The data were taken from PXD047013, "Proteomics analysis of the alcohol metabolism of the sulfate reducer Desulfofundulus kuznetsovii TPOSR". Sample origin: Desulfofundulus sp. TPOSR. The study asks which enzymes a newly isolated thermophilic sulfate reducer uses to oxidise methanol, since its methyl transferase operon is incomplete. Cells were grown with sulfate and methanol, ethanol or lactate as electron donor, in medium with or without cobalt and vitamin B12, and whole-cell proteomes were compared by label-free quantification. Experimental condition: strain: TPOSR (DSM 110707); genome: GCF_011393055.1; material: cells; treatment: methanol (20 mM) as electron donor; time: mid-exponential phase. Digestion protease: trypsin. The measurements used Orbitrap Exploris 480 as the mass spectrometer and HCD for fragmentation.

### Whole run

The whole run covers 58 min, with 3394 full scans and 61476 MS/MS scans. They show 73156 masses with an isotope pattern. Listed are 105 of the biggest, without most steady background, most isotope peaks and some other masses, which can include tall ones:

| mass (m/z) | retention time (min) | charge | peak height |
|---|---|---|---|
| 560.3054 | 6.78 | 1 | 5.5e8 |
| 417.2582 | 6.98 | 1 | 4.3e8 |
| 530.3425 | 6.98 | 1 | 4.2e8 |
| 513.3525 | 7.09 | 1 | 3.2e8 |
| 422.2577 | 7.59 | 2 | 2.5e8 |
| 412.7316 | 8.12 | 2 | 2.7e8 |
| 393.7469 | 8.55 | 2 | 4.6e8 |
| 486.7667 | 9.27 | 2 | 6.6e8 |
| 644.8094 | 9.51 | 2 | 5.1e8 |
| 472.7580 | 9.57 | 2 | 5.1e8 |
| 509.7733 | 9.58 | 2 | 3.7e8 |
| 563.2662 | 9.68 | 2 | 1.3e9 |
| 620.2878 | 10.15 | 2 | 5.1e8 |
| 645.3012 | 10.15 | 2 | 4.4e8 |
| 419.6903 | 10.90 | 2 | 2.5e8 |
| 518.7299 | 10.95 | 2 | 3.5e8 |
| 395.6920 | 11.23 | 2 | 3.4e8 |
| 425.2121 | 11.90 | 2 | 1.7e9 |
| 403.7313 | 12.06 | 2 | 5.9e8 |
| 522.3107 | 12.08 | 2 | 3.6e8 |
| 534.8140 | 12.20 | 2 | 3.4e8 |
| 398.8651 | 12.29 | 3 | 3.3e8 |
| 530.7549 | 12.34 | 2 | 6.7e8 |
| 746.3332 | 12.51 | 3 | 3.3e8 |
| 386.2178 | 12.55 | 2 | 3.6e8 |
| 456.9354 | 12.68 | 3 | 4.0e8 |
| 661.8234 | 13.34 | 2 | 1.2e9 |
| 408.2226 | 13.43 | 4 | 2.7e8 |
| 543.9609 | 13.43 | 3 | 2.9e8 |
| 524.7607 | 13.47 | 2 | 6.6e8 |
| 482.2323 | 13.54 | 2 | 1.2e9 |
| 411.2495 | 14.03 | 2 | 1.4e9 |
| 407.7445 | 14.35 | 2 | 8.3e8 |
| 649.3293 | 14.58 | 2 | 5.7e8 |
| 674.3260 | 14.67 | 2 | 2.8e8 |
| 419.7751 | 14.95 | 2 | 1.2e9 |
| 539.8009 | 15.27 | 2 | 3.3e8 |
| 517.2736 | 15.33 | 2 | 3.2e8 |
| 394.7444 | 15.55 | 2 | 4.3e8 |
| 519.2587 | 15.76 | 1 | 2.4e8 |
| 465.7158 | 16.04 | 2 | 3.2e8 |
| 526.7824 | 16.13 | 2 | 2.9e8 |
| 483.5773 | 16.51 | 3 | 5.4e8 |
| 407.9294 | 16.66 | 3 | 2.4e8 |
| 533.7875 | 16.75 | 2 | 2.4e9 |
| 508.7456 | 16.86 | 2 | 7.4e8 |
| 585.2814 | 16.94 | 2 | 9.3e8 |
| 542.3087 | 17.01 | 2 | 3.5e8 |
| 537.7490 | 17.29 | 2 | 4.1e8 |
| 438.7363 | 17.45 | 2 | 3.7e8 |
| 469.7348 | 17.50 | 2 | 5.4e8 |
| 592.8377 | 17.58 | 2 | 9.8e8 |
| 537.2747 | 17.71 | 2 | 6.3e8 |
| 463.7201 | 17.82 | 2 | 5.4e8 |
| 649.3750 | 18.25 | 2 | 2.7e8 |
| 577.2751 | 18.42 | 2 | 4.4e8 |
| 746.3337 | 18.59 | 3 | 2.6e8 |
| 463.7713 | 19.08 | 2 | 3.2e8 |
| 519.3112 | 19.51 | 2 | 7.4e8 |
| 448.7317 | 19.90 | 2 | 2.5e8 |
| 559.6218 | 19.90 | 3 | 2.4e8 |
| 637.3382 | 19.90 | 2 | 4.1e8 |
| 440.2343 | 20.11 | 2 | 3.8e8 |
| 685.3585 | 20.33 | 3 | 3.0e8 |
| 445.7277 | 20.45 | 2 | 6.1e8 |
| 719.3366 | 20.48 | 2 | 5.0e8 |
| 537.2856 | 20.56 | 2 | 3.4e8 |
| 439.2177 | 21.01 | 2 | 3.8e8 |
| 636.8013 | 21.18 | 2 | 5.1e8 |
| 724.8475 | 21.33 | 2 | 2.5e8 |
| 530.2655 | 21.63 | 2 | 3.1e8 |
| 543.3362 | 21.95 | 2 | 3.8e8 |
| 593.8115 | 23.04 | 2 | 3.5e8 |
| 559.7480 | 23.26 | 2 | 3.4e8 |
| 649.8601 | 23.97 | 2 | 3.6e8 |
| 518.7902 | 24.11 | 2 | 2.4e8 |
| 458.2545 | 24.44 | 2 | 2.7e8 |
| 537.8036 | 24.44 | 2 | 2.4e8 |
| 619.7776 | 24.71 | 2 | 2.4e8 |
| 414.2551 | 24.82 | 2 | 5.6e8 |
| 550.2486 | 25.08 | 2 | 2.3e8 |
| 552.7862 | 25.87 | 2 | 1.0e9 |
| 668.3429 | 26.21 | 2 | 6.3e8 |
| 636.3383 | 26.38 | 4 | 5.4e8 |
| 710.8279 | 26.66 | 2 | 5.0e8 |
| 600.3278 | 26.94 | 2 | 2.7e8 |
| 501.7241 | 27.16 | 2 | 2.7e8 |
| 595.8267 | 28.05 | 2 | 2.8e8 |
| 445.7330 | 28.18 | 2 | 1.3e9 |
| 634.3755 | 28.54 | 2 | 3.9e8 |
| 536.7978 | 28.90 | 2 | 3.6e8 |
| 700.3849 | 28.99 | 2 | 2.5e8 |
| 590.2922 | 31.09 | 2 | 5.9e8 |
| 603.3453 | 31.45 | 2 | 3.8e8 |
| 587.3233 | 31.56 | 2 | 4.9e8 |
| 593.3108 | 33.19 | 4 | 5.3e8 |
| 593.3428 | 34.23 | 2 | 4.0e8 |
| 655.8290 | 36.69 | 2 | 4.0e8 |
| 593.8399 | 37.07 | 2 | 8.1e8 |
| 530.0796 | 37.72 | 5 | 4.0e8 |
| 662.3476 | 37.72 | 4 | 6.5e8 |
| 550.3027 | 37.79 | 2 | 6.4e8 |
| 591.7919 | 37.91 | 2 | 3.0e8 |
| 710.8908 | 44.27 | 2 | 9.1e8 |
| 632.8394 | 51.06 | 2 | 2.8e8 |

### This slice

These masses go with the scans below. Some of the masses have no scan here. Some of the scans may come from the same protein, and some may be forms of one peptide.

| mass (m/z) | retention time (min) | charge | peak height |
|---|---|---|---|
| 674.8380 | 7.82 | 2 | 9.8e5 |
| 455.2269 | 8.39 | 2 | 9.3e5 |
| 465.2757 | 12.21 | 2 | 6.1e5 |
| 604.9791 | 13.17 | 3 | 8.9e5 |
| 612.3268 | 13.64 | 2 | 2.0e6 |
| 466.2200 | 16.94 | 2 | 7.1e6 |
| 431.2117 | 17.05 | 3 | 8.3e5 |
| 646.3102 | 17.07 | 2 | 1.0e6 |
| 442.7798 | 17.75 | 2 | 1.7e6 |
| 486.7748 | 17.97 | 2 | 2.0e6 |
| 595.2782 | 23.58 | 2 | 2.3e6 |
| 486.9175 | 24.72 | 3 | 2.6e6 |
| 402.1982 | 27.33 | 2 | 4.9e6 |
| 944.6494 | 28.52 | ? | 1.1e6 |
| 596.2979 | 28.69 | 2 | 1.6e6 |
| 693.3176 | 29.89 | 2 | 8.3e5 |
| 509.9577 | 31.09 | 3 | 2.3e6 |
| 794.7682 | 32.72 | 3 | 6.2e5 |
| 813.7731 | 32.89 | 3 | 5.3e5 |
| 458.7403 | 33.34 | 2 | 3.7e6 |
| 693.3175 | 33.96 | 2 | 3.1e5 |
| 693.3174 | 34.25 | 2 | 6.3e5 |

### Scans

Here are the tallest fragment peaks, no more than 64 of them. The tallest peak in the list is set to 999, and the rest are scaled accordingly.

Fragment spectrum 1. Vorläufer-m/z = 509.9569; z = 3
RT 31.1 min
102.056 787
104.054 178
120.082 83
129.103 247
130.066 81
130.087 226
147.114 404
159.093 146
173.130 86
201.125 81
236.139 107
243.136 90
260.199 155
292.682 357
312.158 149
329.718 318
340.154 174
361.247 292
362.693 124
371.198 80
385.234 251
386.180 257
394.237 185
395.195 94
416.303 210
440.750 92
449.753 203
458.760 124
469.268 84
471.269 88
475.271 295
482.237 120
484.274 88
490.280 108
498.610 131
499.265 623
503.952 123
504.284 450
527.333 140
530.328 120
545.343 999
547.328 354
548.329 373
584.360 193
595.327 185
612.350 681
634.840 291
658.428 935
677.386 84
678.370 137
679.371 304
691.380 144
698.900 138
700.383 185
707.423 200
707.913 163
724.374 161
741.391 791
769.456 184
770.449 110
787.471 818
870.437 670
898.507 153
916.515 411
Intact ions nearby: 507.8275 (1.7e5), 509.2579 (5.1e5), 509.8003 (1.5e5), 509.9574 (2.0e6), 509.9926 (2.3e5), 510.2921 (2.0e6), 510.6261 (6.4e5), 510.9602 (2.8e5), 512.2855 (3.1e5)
Proposed sequence: GVDVQIEGNTVRIK 0.65
Marked peaks: {"imm. E": 102.056, "a_2": 129.103, "y_1-NH3": 130.087, "y_1": 147.114, "y_2": 260.199, "b_4": 371.198, "y_7-H2O 2+": 385.234, "y_7 2+": 394.237, "y_3": 416.303, "y_8-H2O 2+": 449.753, "y_8 2+": 458.760, "internal NTVR": 471.269, "b_5-NH3": 482.237, "precursor-H2O 3+": 503.952, "precursor-NH3 3+": 504.284, "b_6": 612.350, "b_12 2+": 634.840, "y_12-H2O 2+": 677.386, "b_13 2+": 691.380, "b_7": 741.391, "y_7-H2O": 769.456, "y_7-NH3": 770.449, "y_7": 787.471, "y_8-H2O": 898.507, "y_8": 916.515}

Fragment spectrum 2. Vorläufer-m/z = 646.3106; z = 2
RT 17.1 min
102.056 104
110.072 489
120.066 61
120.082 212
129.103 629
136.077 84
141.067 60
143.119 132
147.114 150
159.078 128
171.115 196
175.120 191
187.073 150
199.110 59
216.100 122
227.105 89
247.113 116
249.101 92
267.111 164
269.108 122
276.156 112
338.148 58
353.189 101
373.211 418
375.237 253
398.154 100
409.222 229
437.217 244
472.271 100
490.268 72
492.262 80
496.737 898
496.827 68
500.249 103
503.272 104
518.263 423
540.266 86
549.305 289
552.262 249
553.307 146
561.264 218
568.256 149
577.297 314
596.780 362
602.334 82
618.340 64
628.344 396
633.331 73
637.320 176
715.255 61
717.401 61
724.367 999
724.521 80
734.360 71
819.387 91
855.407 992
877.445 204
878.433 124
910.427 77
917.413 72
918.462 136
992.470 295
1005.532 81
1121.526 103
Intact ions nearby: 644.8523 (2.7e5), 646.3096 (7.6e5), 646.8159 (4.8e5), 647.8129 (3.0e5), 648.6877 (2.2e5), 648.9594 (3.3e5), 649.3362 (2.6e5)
Proposed sequence: VAEHMFSDTVR 0.99
Marked peaks: {"imm. E": 102.056, "imm. H": 110.072, "imm. F": 120.082, "a_2": 143.119, "b_2": 171.115, "y_1": 175.120, "internal EH-H2O": 249.101, "internal EH": 267.111, "internal HM": 269.108, "internal AEH": 338.148, "y_3": 375.237, "internal EHM": 398.154, "a_4": 409.222, "b_4": 437.217, "y_4": 490.268, "y_8 2+": 496.737, "a_5": 540.266, "y_9-H2O 2+": 552.262, "y_9 2+": 561.264, "b_5": 568.256, "y_5": 577.297, "y_10 2+": 596.780, "y_6": 724.367, "y_7": 855.407, "y_8": 992.470, "y_9": 1121.526}

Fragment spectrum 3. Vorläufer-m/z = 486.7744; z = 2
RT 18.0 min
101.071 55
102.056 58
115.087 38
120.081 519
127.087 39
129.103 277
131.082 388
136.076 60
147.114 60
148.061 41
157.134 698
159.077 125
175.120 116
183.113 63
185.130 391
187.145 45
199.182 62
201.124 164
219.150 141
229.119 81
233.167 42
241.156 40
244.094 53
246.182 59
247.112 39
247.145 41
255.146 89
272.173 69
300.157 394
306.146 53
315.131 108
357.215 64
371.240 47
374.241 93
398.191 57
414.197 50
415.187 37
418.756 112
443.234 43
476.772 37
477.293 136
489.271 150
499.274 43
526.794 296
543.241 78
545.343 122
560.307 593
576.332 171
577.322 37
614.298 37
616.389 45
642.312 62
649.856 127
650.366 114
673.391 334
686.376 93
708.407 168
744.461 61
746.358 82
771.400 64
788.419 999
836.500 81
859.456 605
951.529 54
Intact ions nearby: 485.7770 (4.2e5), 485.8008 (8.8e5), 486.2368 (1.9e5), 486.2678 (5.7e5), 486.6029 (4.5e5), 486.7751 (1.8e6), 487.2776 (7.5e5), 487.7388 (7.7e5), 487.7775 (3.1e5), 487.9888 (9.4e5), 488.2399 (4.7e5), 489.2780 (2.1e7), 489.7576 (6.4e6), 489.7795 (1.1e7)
Proposed sequence: LADIADQVK 0.99
Marked peaks: {"imm. Q": 101.071, "y_1-H2O": 129.103, "y_1": 147.114, "a_2": 157.134, "b_2": 185.130, "internal DI-CO": 201.124, "internal DI": 229.119, "internal DQ": 244.094, "y_2": 246.182, "b_3": 300.157, "internal ADQ": 315.131, "y_3-NH3": 357.215, "y_3": 374.241, "internal DIAD": 415.187, "y_4": 489.271, "y_5": 560.307, "y_6": 673.391, "y_7-NH3": 771.400, "y_7": 788.419, "y_8": 859.456}

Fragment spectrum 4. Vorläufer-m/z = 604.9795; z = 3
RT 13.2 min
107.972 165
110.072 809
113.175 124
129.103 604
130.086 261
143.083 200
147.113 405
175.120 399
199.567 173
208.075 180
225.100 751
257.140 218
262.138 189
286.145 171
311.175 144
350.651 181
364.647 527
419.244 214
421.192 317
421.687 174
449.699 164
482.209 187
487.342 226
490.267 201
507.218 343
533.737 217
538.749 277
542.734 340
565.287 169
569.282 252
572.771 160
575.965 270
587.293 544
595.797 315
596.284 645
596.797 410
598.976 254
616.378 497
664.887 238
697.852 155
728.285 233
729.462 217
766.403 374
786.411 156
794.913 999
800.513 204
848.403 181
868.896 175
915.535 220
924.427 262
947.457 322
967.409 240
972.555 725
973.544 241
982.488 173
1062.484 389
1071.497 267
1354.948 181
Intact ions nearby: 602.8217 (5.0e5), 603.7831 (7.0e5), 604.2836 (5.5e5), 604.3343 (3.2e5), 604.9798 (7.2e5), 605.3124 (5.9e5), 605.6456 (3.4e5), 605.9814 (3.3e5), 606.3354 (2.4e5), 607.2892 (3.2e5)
Proposed sequence: SHGHGDHLGDAIEIAKR 0.99
Marked peaks: {"imm. H": 110.072, "y_1": 175.120, "b_2": 225.100, "b_7 2+": 364.647, "b_8 2+": 421.192, "b_9 2+": 449.699, "y_4": 487.342, "b_10 2+": 507.218, "b_11 2+": 542.734, "y_16 3+": 575.965, "precursor-H2O 3+": 598.976, "y_5": 616.378, "b_7": 728.285, "y_6": 729.462, "y_14 2+": 766.403, "y_15-NH3 2+": 786.411, "y_15 2+": 794.913, "y_7": 800.513, "y_8": 915.535, "y_9": 972.555}

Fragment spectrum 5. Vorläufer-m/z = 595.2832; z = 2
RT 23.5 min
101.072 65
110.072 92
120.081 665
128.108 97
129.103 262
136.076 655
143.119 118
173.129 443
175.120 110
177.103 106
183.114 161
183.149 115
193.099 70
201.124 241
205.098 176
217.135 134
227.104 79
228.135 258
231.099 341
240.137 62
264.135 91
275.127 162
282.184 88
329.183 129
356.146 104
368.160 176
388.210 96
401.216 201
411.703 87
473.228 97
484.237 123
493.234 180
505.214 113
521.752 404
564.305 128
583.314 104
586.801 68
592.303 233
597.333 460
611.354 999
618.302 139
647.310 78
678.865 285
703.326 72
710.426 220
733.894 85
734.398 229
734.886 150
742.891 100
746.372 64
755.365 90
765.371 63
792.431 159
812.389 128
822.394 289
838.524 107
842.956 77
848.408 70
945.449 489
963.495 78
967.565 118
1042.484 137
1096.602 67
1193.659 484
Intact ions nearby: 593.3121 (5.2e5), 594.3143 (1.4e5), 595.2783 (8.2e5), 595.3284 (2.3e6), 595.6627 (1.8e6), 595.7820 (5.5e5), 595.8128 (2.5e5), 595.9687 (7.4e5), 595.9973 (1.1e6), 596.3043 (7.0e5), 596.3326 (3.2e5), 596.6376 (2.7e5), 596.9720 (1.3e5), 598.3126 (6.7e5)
Proposed sequence: FGYGFIHHPD 0.90
Marked peaks: {"imm. H": 110.072, "imm. F": 120.081, "imm. Y": 136.076, "a_2": 177.103, "b_2": 205.098, "y_2": 231.099, "b_3": 368.160, "internal IHH": 388.210, "b_7 2+": 411.703, "y_8 2+": 493.234, "y_4": 505.214, "y_5": 618.302, "y_6": 765.371, "b_7": 822.394, "y_9": 1042.484}

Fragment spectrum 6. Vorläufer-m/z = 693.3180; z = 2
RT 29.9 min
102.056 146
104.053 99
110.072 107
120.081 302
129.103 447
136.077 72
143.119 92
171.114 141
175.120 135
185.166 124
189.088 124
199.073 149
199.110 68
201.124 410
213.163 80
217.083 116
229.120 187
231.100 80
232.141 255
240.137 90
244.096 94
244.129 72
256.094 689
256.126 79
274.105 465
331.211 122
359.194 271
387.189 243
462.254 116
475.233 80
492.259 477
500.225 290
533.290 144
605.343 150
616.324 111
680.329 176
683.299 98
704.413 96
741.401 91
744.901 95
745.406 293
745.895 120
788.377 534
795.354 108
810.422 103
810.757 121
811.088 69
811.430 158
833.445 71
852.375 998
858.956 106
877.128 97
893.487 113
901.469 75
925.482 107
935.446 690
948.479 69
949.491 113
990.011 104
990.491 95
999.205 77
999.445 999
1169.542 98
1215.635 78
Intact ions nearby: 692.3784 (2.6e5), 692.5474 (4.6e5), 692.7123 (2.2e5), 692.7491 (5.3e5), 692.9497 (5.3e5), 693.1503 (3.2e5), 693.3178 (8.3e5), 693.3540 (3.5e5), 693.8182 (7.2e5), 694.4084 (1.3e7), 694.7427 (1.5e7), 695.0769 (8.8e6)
Proposed sequence: DTGLFGDM(ox)AMVGR 0.99
Marked peaks: {"imm. M": 104.053, "imm. F": 120.081, "internal GL-CO": 143.119, "internal GL": 171.114, "y_1": 175.120, "a_2": 189.088, "b_2-H2O": 199.073, "b_2": 217.083, "y_2": 232.141, "b_3-H2O": 256.094, "b_3": 274.105, "y_3": 331.211, "a_4": 359.194, "b_4": 387.189, "y_4": 462.254, "y_9 2+": 500.225, "y_5": 533.290, "y_6-CH4SO": 616.324, "y_6": 680.329, "y_8-CH4SO": 788.377, "y_7": 795.354, "y_8": 852.375, "y_9-CH4SO": 935.446, "y_9": 999.445, "y_11": 1169.542}

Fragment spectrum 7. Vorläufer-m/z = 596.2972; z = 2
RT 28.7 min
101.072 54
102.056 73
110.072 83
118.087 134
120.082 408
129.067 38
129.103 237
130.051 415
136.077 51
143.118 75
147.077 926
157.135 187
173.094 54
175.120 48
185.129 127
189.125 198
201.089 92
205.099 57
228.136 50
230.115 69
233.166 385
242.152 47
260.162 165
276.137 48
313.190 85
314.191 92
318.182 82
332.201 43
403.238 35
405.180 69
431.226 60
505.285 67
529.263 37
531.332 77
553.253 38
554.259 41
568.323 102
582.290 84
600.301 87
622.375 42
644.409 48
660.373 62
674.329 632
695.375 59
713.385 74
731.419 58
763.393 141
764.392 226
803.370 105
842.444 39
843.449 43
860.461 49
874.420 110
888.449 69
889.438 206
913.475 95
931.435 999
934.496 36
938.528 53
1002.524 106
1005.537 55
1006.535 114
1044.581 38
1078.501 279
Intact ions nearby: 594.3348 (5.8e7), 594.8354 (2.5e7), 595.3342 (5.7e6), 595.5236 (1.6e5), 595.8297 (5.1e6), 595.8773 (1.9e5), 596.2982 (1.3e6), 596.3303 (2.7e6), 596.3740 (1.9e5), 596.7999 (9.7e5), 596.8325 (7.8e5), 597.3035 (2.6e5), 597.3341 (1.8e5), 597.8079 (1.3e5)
Proposed sequence: IFGAEPWSER 0.99
Marked peaks: {"imm. E": 102.056, "imm. F": 120.082, "y_1": 175.120, "a_2": 233.166, "internal FGA": 276.137, "b_3": 318.182, "internal FGAE": 405.180, "y_5": 674.329, "y_6": 803.370, "y_7": 874.420, "y_8": 931.435, "y_9": 1078.501}

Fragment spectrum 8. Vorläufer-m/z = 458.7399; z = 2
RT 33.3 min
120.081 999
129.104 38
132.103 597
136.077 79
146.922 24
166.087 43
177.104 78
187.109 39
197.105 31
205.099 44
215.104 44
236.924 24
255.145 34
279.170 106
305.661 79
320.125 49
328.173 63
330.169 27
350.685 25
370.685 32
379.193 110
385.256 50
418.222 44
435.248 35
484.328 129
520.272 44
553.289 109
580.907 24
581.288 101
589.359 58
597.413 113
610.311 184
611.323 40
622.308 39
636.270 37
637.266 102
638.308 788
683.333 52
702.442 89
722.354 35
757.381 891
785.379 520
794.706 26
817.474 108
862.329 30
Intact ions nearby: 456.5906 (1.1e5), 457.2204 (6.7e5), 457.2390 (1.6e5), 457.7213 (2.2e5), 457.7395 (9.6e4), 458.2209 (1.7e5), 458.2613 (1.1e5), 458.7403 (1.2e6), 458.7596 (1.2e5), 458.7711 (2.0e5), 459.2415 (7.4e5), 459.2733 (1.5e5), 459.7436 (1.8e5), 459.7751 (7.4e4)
Proposed sequence: GRFGYGFI 0.95
Marked peaks: {"imm. F": 120.081, "y_1": 132.103, "imm. Y": 136.077, "internal FG-CO": 177.104, "b_2-NH3": 197.105, "internal FG": 205.099, "y_2": 279.170, "b_4": 418.222, "a_5": 553.289, "b_5": 581.288, "a_6": 610.311, "b_6": 638.308, "a_7": 757.381, "b_7": 785.379}

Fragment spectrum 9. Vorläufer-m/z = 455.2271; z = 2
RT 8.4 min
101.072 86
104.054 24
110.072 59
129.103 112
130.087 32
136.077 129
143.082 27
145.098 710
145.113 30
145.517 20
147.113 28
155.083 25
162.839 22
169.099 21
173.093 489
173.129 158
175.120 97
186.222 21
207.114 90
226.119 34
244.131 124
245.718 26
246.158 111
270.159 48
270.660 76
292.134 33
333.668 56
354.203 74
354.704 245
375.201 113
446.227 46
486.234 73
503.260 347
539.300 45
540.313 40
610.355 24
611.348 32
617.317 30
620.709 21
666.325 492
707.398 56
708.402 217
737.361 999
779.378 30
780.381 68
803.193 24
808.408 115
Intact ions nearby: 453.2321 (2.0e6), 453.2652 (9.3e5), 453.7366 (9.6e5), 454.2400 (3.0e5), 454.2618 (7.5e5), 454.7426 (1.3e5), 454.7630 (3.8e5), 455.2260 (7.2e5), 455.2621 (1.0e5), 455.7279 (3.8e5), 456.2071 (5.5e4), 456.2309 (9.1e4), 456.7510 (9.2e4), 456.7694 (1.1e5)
Proposed sequence: TAAYQEAR 0.99
Marked peaks: {"imm. Q": 101.072, "imm. Y": 136.077, "internal AA": 143.082, "a_2": 145.098, "b_2-H2O": 155.083, "b_2": 173.093, "y_1": 175.120, "b_3-H2O": 226.119, "b_3": 244.131, "y_2": 246.158, "y_5 2+": 333.668, "y_3": 375.201, "precursor-H2O 2+": 446.227, "y_4-NH3": 486.234, "y_4": 503.260, "y_5": 666.325, "y_6": 737.361, "y_7": 808.408}

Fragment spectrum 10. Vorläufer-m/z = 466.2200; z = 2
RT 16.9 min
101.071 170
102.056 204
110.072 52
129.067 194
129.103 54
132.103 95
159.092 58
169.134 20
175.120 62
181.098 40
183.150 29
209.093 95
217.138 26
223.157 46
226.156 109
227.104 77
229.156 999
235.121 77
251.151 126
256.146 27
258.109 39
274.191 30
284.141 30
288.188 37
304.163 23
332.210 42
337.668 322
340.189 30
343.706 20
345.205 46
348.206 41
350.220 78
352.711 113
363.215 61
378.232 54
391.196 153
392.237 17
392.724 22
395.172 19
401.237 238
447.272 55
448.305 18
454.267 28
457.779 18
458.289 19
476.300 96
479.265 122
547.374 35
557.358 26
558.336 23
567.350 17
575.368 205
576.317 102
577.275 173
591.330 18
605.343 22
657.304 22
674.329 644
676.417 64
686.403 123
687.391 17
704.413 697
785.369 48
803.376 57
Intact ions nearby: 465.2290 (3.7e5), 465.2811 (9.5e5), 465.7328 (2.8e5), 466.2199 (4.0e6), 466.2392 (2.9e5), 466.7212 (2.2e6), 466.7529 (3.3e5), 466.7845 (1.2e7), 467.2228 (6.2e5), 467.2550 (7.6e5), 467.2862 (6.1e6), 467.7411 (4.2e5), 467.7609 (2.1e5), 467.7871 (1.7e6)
Against scan 7, this peptide measures about 260.15 Da lighter. The peaks in common include scan 7's y_1, y_5 and y_6.
Proposed sequence: GAEPWSER 0.99
Marked peaks: {"a_2": 101.071, "imm. E": 102.056, "b_2": 129.067, "imm. W": 159.092, "y_1": 175.120, "b_3": 258.109, "y_2": 304.163, "y_5 2+": 337.668, "y_3": 391.196, "y_4": 577.275, "y_5-NH3": 657.304, "y_5": 674.329, "y_6-H2O": 785.369, "y_6": 803.376}

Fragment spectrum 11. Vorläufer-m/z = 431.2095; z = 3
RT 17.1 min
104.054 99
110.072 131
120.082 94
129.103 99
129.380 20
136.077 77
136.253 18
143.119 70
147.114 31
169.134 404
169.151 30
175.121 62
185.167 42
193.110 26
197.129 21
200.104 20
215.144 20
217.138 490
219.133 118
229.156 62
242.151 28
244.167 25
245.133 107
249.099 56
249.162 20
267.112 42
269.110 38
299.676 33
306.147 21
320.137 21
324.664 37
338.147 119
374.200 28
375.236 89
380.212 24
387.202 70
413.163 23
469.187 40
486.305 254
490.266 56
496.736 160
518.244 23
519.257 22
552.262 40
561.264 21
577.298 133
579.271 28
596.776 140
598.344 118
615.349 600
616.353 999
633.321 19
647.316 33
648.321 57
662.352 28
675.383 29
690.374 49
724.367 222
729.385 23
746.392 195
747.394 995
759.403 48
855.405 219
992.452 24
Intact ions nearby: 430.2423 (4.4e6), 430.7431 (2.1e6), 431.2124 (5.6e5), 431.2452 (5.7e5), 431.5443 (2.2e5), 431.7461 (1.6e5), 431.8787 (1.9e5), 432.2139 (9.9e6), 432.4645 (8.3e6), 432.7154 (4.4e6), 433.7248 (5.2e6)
The same neutral mass as scan 2, at another charge and at about the same time. The peaks in common include that scan's y_4, y_5, y_6, y_7, y_8, y_8 2+, y_9 2+ and y_10 2+.
Proposed sequence: VAEHMFSDTVR 0.99
Marked peaks: {"imm. M": 104.054, "imm. H": 110.072, "imm. F": 120.082, "a_2": 143.119, "y_1": 175.121, "internal AEH-H2O": 320.137, "internal AEH": 338.147, "y_3": 375.236, "internal AEHM": 469.187, "y_4": 490.266, "y_8 2+": 496.736, "y_9 2+": 561.264, "y_5": 577.298, "y_10 2+": 596.776, "y_6": 724.367, "y_7": 855.405, "y_8": 992.452}

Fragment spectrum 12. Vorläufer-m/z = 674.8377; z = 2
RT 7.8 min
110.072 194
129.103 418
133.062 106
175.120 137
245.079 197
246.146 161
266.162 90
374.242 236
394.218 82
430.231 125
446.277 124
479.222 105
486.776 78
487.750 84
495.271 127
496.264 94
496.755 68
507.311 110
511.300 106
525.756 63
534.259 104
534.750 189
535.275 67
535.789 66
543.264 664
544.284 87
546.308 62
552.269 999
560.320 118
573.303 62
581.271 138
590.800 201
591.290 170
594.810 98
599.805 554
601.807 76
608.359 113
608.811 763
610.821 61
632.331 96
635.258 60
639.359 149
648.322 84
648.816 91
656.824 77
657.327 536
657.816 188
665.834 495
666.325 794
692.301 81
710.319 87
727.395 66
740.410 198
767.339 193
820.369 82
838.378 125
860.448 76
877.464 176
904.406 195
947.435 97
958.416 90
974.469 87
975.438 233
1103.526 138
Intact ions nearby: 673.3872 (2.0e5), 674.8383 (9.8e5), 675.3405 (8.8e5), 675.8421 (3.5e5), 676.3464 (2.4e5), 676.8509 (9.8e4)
Proposed sequence: EDLNHTGAHKIN 0.99
Marked peaks: {"imm. H": 110.072, "y_1": 133.062, "b_2": 245.079, "y_2": 246.146, "internal HK": 266.162, "y_3": 374.242, "y_8-H2O 2+": 430.231, "b_9-H2O 2+": 479.222, "y_9-NH3 2+": 487.750, "y_9 2+": 496.264, "y_4": 511.300, "b_10-H2O 2+": 543.264, "y_10-NH3 2+": 544.284, "b_10 2+": 552.269, "b_11-H2O 2+": 599.805, "y_11-NH3 2+": 601.807, "b_11 2+": 608.811, "y_6": 639.359, "precursor-H2O 2+": 665.834, "precursor-NH3 2+": 666.325, "b_6-H2O": 692.301, "b_6": 710.319, "y_7": 740.410, "b_7": 767.339, "b_8-H2O": 820.369, "b_8": 838.378, "y_8-NH3": 860.448, "y_8": 877.464, "a_9": 947.435, "b_9-NH3": 958.416, "b_9": 975.438, "b_10": 1103.526}

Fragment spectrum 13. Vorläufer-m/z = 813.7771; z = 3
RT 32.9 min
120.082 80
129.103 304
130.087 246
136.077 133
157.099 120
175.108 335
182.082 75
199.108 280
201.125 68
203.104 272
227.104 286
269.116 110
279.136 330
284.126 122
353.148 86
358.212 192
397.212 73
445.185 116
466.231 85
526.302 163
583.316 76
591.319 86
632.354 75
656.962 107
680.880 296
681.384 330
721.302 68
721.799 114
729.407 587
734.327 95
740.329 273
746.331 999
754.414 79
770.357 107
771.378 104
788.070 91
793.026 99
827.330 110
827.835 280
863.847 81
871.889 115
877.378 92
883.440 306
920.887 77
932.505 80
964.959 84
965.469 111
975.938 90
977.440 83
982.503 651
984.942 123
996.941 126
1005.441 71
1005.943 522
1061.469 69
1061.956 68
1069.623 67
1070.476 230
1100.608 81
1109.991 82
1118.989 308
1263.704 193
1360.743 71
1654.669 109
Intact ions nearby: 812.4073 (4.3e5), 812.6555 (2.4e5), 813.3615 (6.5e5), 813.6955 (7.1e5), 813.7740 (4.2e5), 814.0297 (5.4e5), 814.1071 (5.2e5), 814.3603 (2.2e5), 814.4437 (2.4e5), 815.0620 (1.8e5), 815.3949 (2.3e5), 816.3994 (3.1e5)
Proposed sequence: GYSHPVEIVPPPGLEIEVPAPNK 0.90
Marked peaks: {"y_1-H2O": 129.103, "y_1-NH3": 130.087, "imm. Y": 136.077, "y_3": 358.212, "internal PGLE": 397.212, "b_4": 445.185, "y_5": 526.302, "internal PPPGLE": 591.319, "y_12 2+": 632.354, "y_13 2+": 680.880, "y_13 2+ isotope": 681.384, "y_14 2+": 729.407, "y_7": 754.414, "b_7": 770.357, "b_8": 883.440, "b_9": 982.503, "y_12": 1263.704, "y_13": 1360.743}

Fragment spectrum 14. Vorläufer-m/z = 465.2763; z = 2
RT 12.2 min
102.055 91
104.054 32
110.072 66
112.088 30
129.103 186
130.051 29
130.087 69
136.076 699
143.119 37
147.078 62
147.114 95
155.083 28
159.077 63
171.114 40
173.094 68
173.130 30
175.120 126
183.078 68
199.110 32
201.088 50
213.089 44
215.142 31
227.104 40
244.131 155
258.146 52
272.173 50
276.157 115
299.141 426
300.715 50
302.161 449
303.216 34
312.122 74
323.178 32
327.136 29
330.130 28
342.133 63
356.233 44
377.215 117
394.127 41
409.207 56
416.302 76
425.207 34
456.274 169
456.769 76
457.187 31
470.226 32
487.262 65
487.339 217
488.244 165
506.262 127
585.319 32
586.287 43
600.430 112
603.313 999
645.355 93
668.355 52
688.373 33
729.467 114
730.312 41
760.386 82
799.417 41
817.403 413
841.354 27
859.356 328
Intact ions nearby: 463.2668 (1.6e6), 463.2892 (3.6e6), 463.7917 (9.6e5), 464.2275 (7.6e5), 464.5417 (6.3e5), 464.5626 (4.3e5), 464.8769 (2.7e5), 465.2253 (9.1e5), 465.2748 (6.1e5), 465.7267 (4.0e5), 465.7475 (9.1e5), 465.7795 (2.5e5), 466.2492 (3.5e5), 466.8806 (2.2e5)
Proposed sequence: EAELALKR 0.99
Marked peaks: {"a_1": 102.055, "imm. R-NH3": 112.088, "a_2": 173.094, "y_1": 175.120, "b_2-H2O": 183.078, "b_2": 201.088, "y_5 2+": 300.715, "y_2": 303.216, "b_3-H2O": 312.122, "b_3": 330.130, "y_6-H2O 2+": 356.233, "y_3": 416.302, "b_4-H2O": 425.207, "precursor-H2O 2+": 456.274, "precursor-NH3 2+": 456.769, "y_4": 487.339, "y_5": 600.430, "y_6": 729.467}

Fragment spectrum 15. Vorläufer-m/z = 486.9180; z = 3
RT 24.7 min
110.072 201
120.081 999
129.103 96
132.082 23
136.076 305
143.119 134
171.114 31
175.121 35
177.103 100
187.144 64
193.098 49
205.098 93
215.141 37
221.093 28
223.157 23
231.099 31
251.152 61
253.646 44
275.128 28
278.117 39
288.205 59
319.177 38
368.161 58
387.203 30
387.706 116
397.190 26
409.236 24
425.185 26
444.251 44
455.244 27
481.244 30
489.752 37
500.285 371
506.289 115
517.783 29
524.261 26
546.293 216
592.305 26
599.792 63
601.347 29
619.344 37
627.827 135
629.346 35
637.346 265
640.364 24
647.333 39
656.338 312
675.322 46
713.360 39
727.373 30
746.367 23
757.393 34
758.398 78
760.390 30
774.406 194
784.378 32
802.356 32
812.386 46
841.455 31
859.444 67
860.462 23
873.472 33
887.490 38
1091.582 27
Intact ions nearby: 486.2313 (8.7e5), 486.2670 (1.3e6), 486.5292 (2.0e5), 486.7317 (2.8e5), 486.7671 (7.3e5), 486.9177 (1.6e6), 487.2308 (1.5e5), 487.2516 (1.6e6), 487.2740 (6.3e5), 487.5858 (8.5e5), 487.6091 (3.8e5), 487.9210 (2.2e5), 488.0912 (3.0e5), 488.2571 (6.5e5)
Relative to scan 5, this peptide measures about 269.18 Da heavier. The peaks in common include scan 5's b_2 and b_3. Moved by the same mass, divided by the ion's charge: that scan's y_2 to 500.285 (y_4 here), y_4 to 774.406 (y_6 here), y_5 to 887.490 (y_7 here), y_8 2+ to 627.827 (y_10 2+ here).
Proposed sequence: FGYGFIHHPDRL 0.99
Marked peaks: {"imm. H": 110.072, "imm. F": 120.081, "imm. Y": 136.076, "a_2": 177.103, "internal GY-CO": 193.098, "b_2": 205.098, "internal GY": 221.093, "internal IH-CO": 223.157, "internal IH": 251.152, "internal HH": 275.128, "internal GYG": 278.117, "y_2": 288.205, "y_5 2+": 319.177, "b_3": 368.161, "y_6 2+": 387.706, "a_4": 397.190, "b_4": 425.185, "y_7 2+": 444.251, "internal GFIH": 455.244, "precursor-NH3 3+": 481.244, "y_4": 500.285, "y_8 2+": 517.783, "y_9 2+": 546.293, "y_10 2+": 627.827, "y_5": 637.346, "y_11-H2O 2+": 647.333, "y_11 2+": 656.338, "y_6": 774.406, "y_7": 887.490, "y_9": 1091.582}

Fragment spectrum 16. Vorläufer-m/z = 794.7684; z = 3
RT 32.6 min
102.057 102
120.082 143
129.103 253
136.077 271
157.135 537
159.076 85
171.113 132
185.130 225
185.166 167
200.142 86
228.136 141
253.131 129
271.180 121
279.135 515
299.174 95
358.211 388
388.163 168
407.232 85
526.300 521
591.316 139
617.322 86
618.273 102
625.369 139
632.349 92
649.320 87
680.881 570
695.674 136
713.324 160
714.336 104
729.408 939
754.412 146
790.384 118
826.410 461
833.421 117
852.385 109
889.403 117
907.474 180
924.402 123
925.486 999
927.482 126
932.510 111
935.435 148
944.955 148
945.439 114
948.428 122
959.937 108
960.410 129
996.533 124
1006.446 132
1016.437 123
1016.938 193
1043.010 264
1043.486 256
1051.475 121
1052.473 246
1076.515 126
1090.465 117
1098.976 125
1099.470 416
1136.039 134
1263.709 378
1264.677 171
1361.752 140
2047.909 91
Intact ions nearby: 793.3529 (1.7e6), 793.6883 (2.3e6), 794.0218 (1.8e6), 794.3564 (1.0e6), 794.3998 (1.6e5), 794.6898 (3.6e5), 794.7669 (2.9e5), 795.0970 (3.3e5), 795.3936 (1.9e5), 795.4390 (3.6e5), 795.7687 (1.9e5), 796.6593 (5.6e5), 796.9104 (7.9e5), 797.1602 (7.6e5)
Compared with scan 13, the neutral mass is about 57.03 Da lighter. Shared peaks include scan 13's y_3, y_5, y_7, y_12, y_12 2+, y_13 2+ and y_14 2+. Shifted by that mass: scan 13's b_4 to 388.163 (b_3 here), b_7 to 713.324 (b_6 here), b_8 to 826.410 (b_7 here), b_9 to 925.486 (b_8 here).
Proposed sequence: YSHPVEIVPPPGLEIEVPAPNK 0.99
Marked peaks: {"imm. E": 102.057, "y_1-H2O": 129.103, "imm. Y": 136.077, "internal GL": 171.113, "y_3": 358.211, "b_3": 388.163, "y_5": 526.300, "internal PPPGLE": 591.316, "y_6": 625.369, "y_12 2+": 632.349, "y_13 2+": 680.881, "b_6": 713.324, "y_14 2+": 729.408, "y_7": 754.412, "b_7": 826.410, "b_8-H2O": 907.474, "b_8": 925.486, "y_9": 996.533, "y_12": 1263.709}

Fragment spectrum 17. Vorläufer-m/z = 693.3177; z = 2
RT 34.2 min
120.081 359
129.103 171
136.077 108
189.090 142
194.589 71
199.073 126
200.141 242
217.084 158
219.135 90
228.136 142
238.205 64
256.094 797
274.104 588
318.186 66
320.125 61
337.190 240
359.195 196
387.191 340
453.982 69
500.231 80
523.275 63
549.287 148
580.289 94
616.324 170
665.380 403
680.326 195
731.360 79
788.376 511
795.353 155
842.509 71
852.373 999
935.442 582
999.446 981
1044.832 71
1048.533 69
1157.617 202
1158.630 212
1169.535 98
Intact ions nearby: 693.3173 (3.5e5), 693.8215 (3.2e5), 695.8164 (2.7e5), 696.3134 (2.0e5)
The same precursor as scan 6, but 4 min later. A modification may sit on another residue here, which would move the fragments between the two sites. Shared peaks include that scan's b_3, b_4, y_6, y_7, y_8, y_9, y_9 2+ and y_11.
Proposed sequence: DTGLFGDMAM(ox)VGR 0.95
Marked peaks: {"imm. F": 120.081, "a_2": 189.090, "b_2-H2O": 199.073, "b_2": 217.084, "b_3-H2O": 256.094, "b_3": 274.104, "internal FGD": 320.125, "a_4": 359.195, "b_4": 387.191, "y_9 2+": 500.231, "y_5": 549.287, "y_6-CH4SO": 616.324, "y_6": 680.326, "y_7-CH4SO": 731.360, "y_8-CH4SO": 788.376, "y_7": 795.353, "y_8": 852.373, "y_9-CH4SO": 935.442, "y_9": 999.446, "y_10-CH4SO": 1048.533, "y_11": 1169.535}

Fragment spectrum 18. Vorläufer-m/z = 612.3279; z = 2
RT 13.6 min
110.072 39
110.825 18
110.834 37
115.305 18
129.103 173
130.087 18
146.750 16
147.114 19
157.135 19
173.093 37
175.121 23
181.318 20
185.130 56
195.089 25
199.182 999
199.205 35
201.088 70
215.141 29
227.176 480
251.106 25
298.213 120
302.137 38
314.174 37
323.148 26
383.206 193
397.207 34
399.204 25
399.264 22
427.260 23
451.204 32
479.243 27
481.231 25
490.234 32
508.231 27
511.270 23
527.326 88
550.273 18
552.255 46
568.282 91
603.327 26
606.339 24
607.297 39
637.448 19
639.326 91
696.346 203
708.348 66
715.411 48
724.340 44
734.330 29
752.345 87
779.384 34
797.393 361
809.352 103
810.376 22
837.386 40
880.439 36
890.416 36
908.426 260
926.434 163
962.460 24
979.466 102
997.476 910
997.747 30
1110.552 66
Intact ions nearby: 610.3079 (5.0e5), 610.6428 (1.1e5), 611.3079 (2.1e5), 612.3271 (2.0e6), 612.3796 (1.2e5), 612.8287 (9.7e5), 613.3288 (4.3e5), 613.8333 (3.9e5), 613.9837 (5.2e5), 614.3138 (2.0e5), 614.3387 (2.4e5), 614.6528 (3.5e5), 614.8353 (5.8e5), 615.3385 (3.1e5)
Proposed sequence: IIAETGAGQHGVA 0.99
Marked peaks: {"imm. H": 110.072, "internal IA-CO": 157.135, "internal AE-CO": 173.093, "internal IA": 185.130, "internal HG": 195.089, "a_2": 199.182, "internal AE": 201.088, "b_2": 227.176, "b_3": 298.213, "internal AET": 302.137, "internal IAE": 314.174, "internal GQH": 323.148, "y_4": 383.206, "y_9 2+": 399.204, "a_4": 399.264, "b_4": 427.260, "y_11-H2O 2+": 490.234, "y_5": 511.270, "y_6": 568.282, "precursor-H2O 2+": 603.327, "y_7": 639.326, "y_8": 696.346, "y_9-H2O": 779.384, "y_9": 797.393, "y_10-H2O": 908.426, "y_10": 926.434, "y_11-H2O": 979.466, "y_11": 997.476, "y_12": 1110.552}

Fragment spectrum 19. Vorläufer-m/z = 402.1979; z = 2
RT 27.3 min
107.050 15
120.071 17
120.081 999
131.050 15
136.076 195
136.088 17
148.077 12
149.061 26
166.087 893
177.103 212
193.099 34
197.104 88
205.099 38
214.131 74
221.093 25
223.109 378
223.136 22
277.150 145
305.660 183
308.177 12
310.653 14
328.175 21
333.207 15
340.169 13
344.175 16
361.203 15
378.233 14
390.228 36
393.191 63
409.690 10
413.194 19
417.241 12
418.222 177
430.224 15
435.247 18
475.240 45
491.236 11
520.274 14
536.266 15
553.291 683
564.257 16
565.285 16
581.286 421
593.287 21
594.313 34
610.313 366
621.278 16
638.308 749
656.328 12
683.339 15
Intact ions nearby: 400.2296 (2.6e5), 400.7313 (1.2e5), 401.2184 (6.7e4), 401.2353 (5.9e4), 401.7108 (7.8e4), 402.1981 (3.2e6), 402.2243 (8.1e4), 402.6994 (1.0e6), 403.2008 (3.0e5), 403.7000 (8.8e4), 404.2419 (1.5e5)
Against scan 8, the neutral mass is about 113.08 Da lighter. Shared peaks include scan 8's b_4, b_5 and b_6. Moved by the same mass: that scan's y_2 to 166.087 (y_1 here).
Proposed sequence: GRFGYGF 0.95
Marked peaks: {"imm. F": 120.081, "imm. Y": 136.076, "y_1-H2O": 148.077, "y_1": 166.087, "internal GY-CO": 193.099, "b_2-NH3": 197.104, "y_2-H2O": 205.099, "b_2": 214.131, "internal GY": 221.093, "y_2": 223.109, "b_6-H2O 2+": 310.653, "a_3": 333.207, "b_3-NH3": 344.175, "b_3": 361.203, "a_4": 390.228, "precursor-H2O 2+": 393.191, "b_4": 418.222, "a_5": 553.291, "b_5-NH3": 564.257, "b_5": 581.286, "a_6": 610.313, "b_6-NH3": 621.278, "b_6": 638.308}

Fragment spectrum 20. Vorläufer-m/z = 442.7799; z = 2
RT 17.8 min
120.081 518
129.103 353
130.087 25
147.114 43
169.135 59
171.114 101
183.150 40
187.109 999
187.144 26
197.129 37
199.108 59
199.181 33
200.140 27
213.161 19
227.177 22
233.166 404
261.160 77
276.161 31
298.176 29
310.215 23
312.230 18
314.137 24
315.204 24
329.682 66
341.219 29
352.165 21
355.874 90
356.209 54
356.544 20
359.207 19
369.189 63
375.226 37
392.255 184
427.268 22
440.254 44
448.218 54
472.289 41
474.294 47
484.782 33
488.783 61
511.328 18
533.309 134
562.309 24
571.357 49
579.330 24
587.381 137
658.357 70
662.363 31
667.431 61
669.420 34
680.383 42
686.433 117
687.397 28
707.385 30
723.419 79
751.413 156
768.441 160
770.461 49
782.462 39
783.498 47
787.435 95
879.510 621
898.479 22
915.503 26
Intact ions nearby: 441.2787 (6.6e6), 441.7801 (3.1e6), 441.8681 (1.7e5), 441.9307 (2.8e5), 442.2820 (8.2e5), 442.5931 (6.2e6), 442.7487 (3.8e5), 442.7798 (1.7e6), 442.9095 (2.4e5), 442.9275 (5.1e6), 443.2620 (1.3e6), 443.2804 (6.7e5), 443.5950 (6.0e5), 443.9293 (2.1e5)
Proposed sequence: TPVLVVEK 0.90
Marked peaks: {"y_1-H2O": 129.103, "y_1-NH3": 130.087, "y_1": 147.114, "a_2": 171.114, "b_2": 199.108, "y_2": 276.161, "b_3": 298.176, "y_3": 375.226, "y_7 2+": 392.255, "y_4": 474.294, "y_5": 587.381, "y_6-NH3": 669.420, "y_7": 783.498}

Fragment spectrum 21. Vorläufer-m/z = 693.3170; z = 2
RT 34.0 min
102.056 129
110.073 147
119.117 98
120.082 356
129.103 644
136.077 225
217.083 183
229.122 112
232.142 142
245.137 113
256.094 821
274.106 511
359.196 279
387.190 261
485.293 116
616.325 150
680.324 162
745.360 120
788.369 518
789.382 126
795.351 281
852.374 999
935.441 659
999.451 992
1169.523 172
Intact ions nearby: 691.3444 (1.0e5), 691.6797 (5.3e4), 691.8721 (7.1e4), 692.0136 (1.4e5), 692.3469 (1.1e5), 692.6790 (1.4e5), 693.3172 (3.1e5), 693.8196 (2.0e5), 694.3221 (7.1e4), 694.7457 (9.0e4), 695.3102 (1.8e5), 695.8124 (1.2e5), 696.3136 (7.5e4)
The same precursor as scan 17 and at about the same time. A modification may sit on another residue here, which would move the fragments between the two sites. Recurring here: scan 17's b_2, b_3, b_4, y_6, y_7, y_8 and y_9.
Proposed sequence: DTGLFGDM(ox)AMVGR 0.50; or DTGLFGDMAM(ox)VGR 0.45
Localization is not certain.
Marked peaks, taking the likeliest candidate: {"imm. F": 120.082, "b_2": 217.083, "y_2": 232.142, "b_3-H2O": 256.094, "b_3": 274.106, "a_4": 359.196, "b_4": 387.190, "y_6-CH4SO": 616.325, "y_6": 680.324, "y_7": 795.351, "y_8": 852.374, "y_9-CH4SO": 935.441, "y_9": 999.451}

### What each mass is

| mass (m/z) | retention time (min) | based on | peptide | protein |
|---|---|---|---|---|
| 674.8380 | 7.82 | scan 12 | EDLNHTGAHKIN | trpB |
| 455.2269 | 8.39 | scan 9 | TAAYQEAR | trpB |
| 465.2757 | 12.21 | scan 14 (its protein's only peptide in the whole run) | EAELALKR | DUF3883 domain-containing protein (A0A6N7ISX4) (rests on one peptide) |
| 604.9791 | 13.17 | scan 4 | SHGHGDHLGDAIEIAKR | UPF0173 metal-dependent hydrolase SAMN02745219_00930 (A0A1M6DIU6) |
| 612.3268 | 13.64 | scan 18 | IIAETGAGQHGVA | trpB |
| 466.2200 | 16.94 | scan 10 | GAEPWSER | Phenylacetate-coenzyme A ligase (A0A1M6KRF4) |
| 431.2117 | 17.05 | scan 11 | VAEHMFSDTVR | Phenylacetate-coenzyme A ligase (A0A1M6KRF4) |
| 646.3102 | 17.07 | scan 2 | VAEHMFSDTVR | Phenylacetate-coenzyme A ligase (A0A1M6KRF4) |
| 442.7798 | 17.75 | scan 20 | TPVLVVEK | Cobalt-precorrin 4 C11-methyltransferase (A0A1M6DL96) |
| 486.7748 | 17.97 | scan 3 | LADIADQVK | Cobalt-precorrin 4 C11-methyltransferase (A0A1M6DL96) |
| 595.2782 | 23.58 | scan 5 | FGYGFIHHPD | Formate dehydrogenase subunit alpha (A0A6N7IL58) |
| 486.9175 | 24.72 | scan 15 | FGYGFIHHPDRL | Formate dehydrogenase subunit alpha (A0A6N7IL58) |
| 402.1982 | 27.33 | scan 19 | GRFGYGF | Formate dehydrogenase subunit alpha (A0A6N7IL58) |
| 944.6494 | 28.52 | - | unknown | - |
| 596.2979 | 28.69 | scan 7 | IFGAEPWSER | Phenylacetate-coenzyme A ligase (A0A1M6KRF4) |
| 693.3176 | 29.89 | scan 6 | DTGLFGDM(ox)AMVGR | UPF0173 metal-dependent hydrolase SAMN02745219_00930 (A0A1M6DIU6) |
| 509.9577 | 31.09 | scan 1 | GVDVQIEGNTVRIK (uncertain) | rplF, if the peptide is right |
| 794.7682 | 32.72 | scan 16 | YSHPVEIVPPPGLEIEVPAPNK | rplF |
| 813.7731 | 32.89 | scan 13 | GYSHPVEIVPPPGLEIEVPAPNK | rplF |
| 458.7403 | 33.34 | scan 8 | GRFGYGFI | Formate dehydrogenase subunit alpha (A0A6N7IL58) |
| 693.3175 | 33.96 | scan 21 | DTGLFGDM(ox)AMVGR (site uncertain) | UPF0173 metal-dependent hydrolase SAMN02745219_00930 (A0A1M6DIU6) |
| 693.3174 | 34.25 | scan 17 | DTGLFGDMAM(ox)VGR | UPF0173 metal-dependent hydrolase SAMN02745219_00930 (A0A1M6DIU6) |

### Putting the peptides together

- Scans 2, 7, 10 and 11: 3 peptides of Phenylacetate-coenzyme A ligase (SAMN02745219_02953, A0A1M6KRF4, Desulfofundulus thermosubterraneus). These scans cover residues 208-217 and 375-385 of its 432 residues.
- Scans 3 and 20: 2 peptides of Cobalt-precorrin 4 C11-methyltransferase (SAMN02745219_00952, A0A1M6DL96, Desulfofundulus thermosubterraneus). These scans cover residues 184-191 and 204-212 of its 251 residues.
- Scans 4, 6, 17 and 21: 2 peptides of UPF0173 metal-dependent hydrolase SAMN02745219_00930 (SAMN02745219_00930, A0A1M6DIU6, Desulfofundulus thermosubterraneus). These scans cover residues 46-62 and 140-152 of its 227 residues.
- Scans 5, 8, 15 and 19: 4 peptides of Formate dehydrogenase subunit alpha (GFC01_00115, A0A6N7IL58, Desulfofundulus thermobenzoicus). These scans cover residues 264-277 of its 895 residues.
- Scans 9, 12 and 18: 3 peptides of Tryptophan synthase beta chain (trpB, A0A1M6HGP1, Desulfofundulus thermosubterraneus). These scans cover residues 30-37, 80-91 and 108-120 of its 396 residues.
- Scans 13 and 16: 2 peptides of Large ribosomal subunit protein uL6 (rplF, A0A1M6G997, Desulfofundulus thermosubterraneus). These scans cover residues 109-131 of its 183 residues. Scan 1 may belong here too.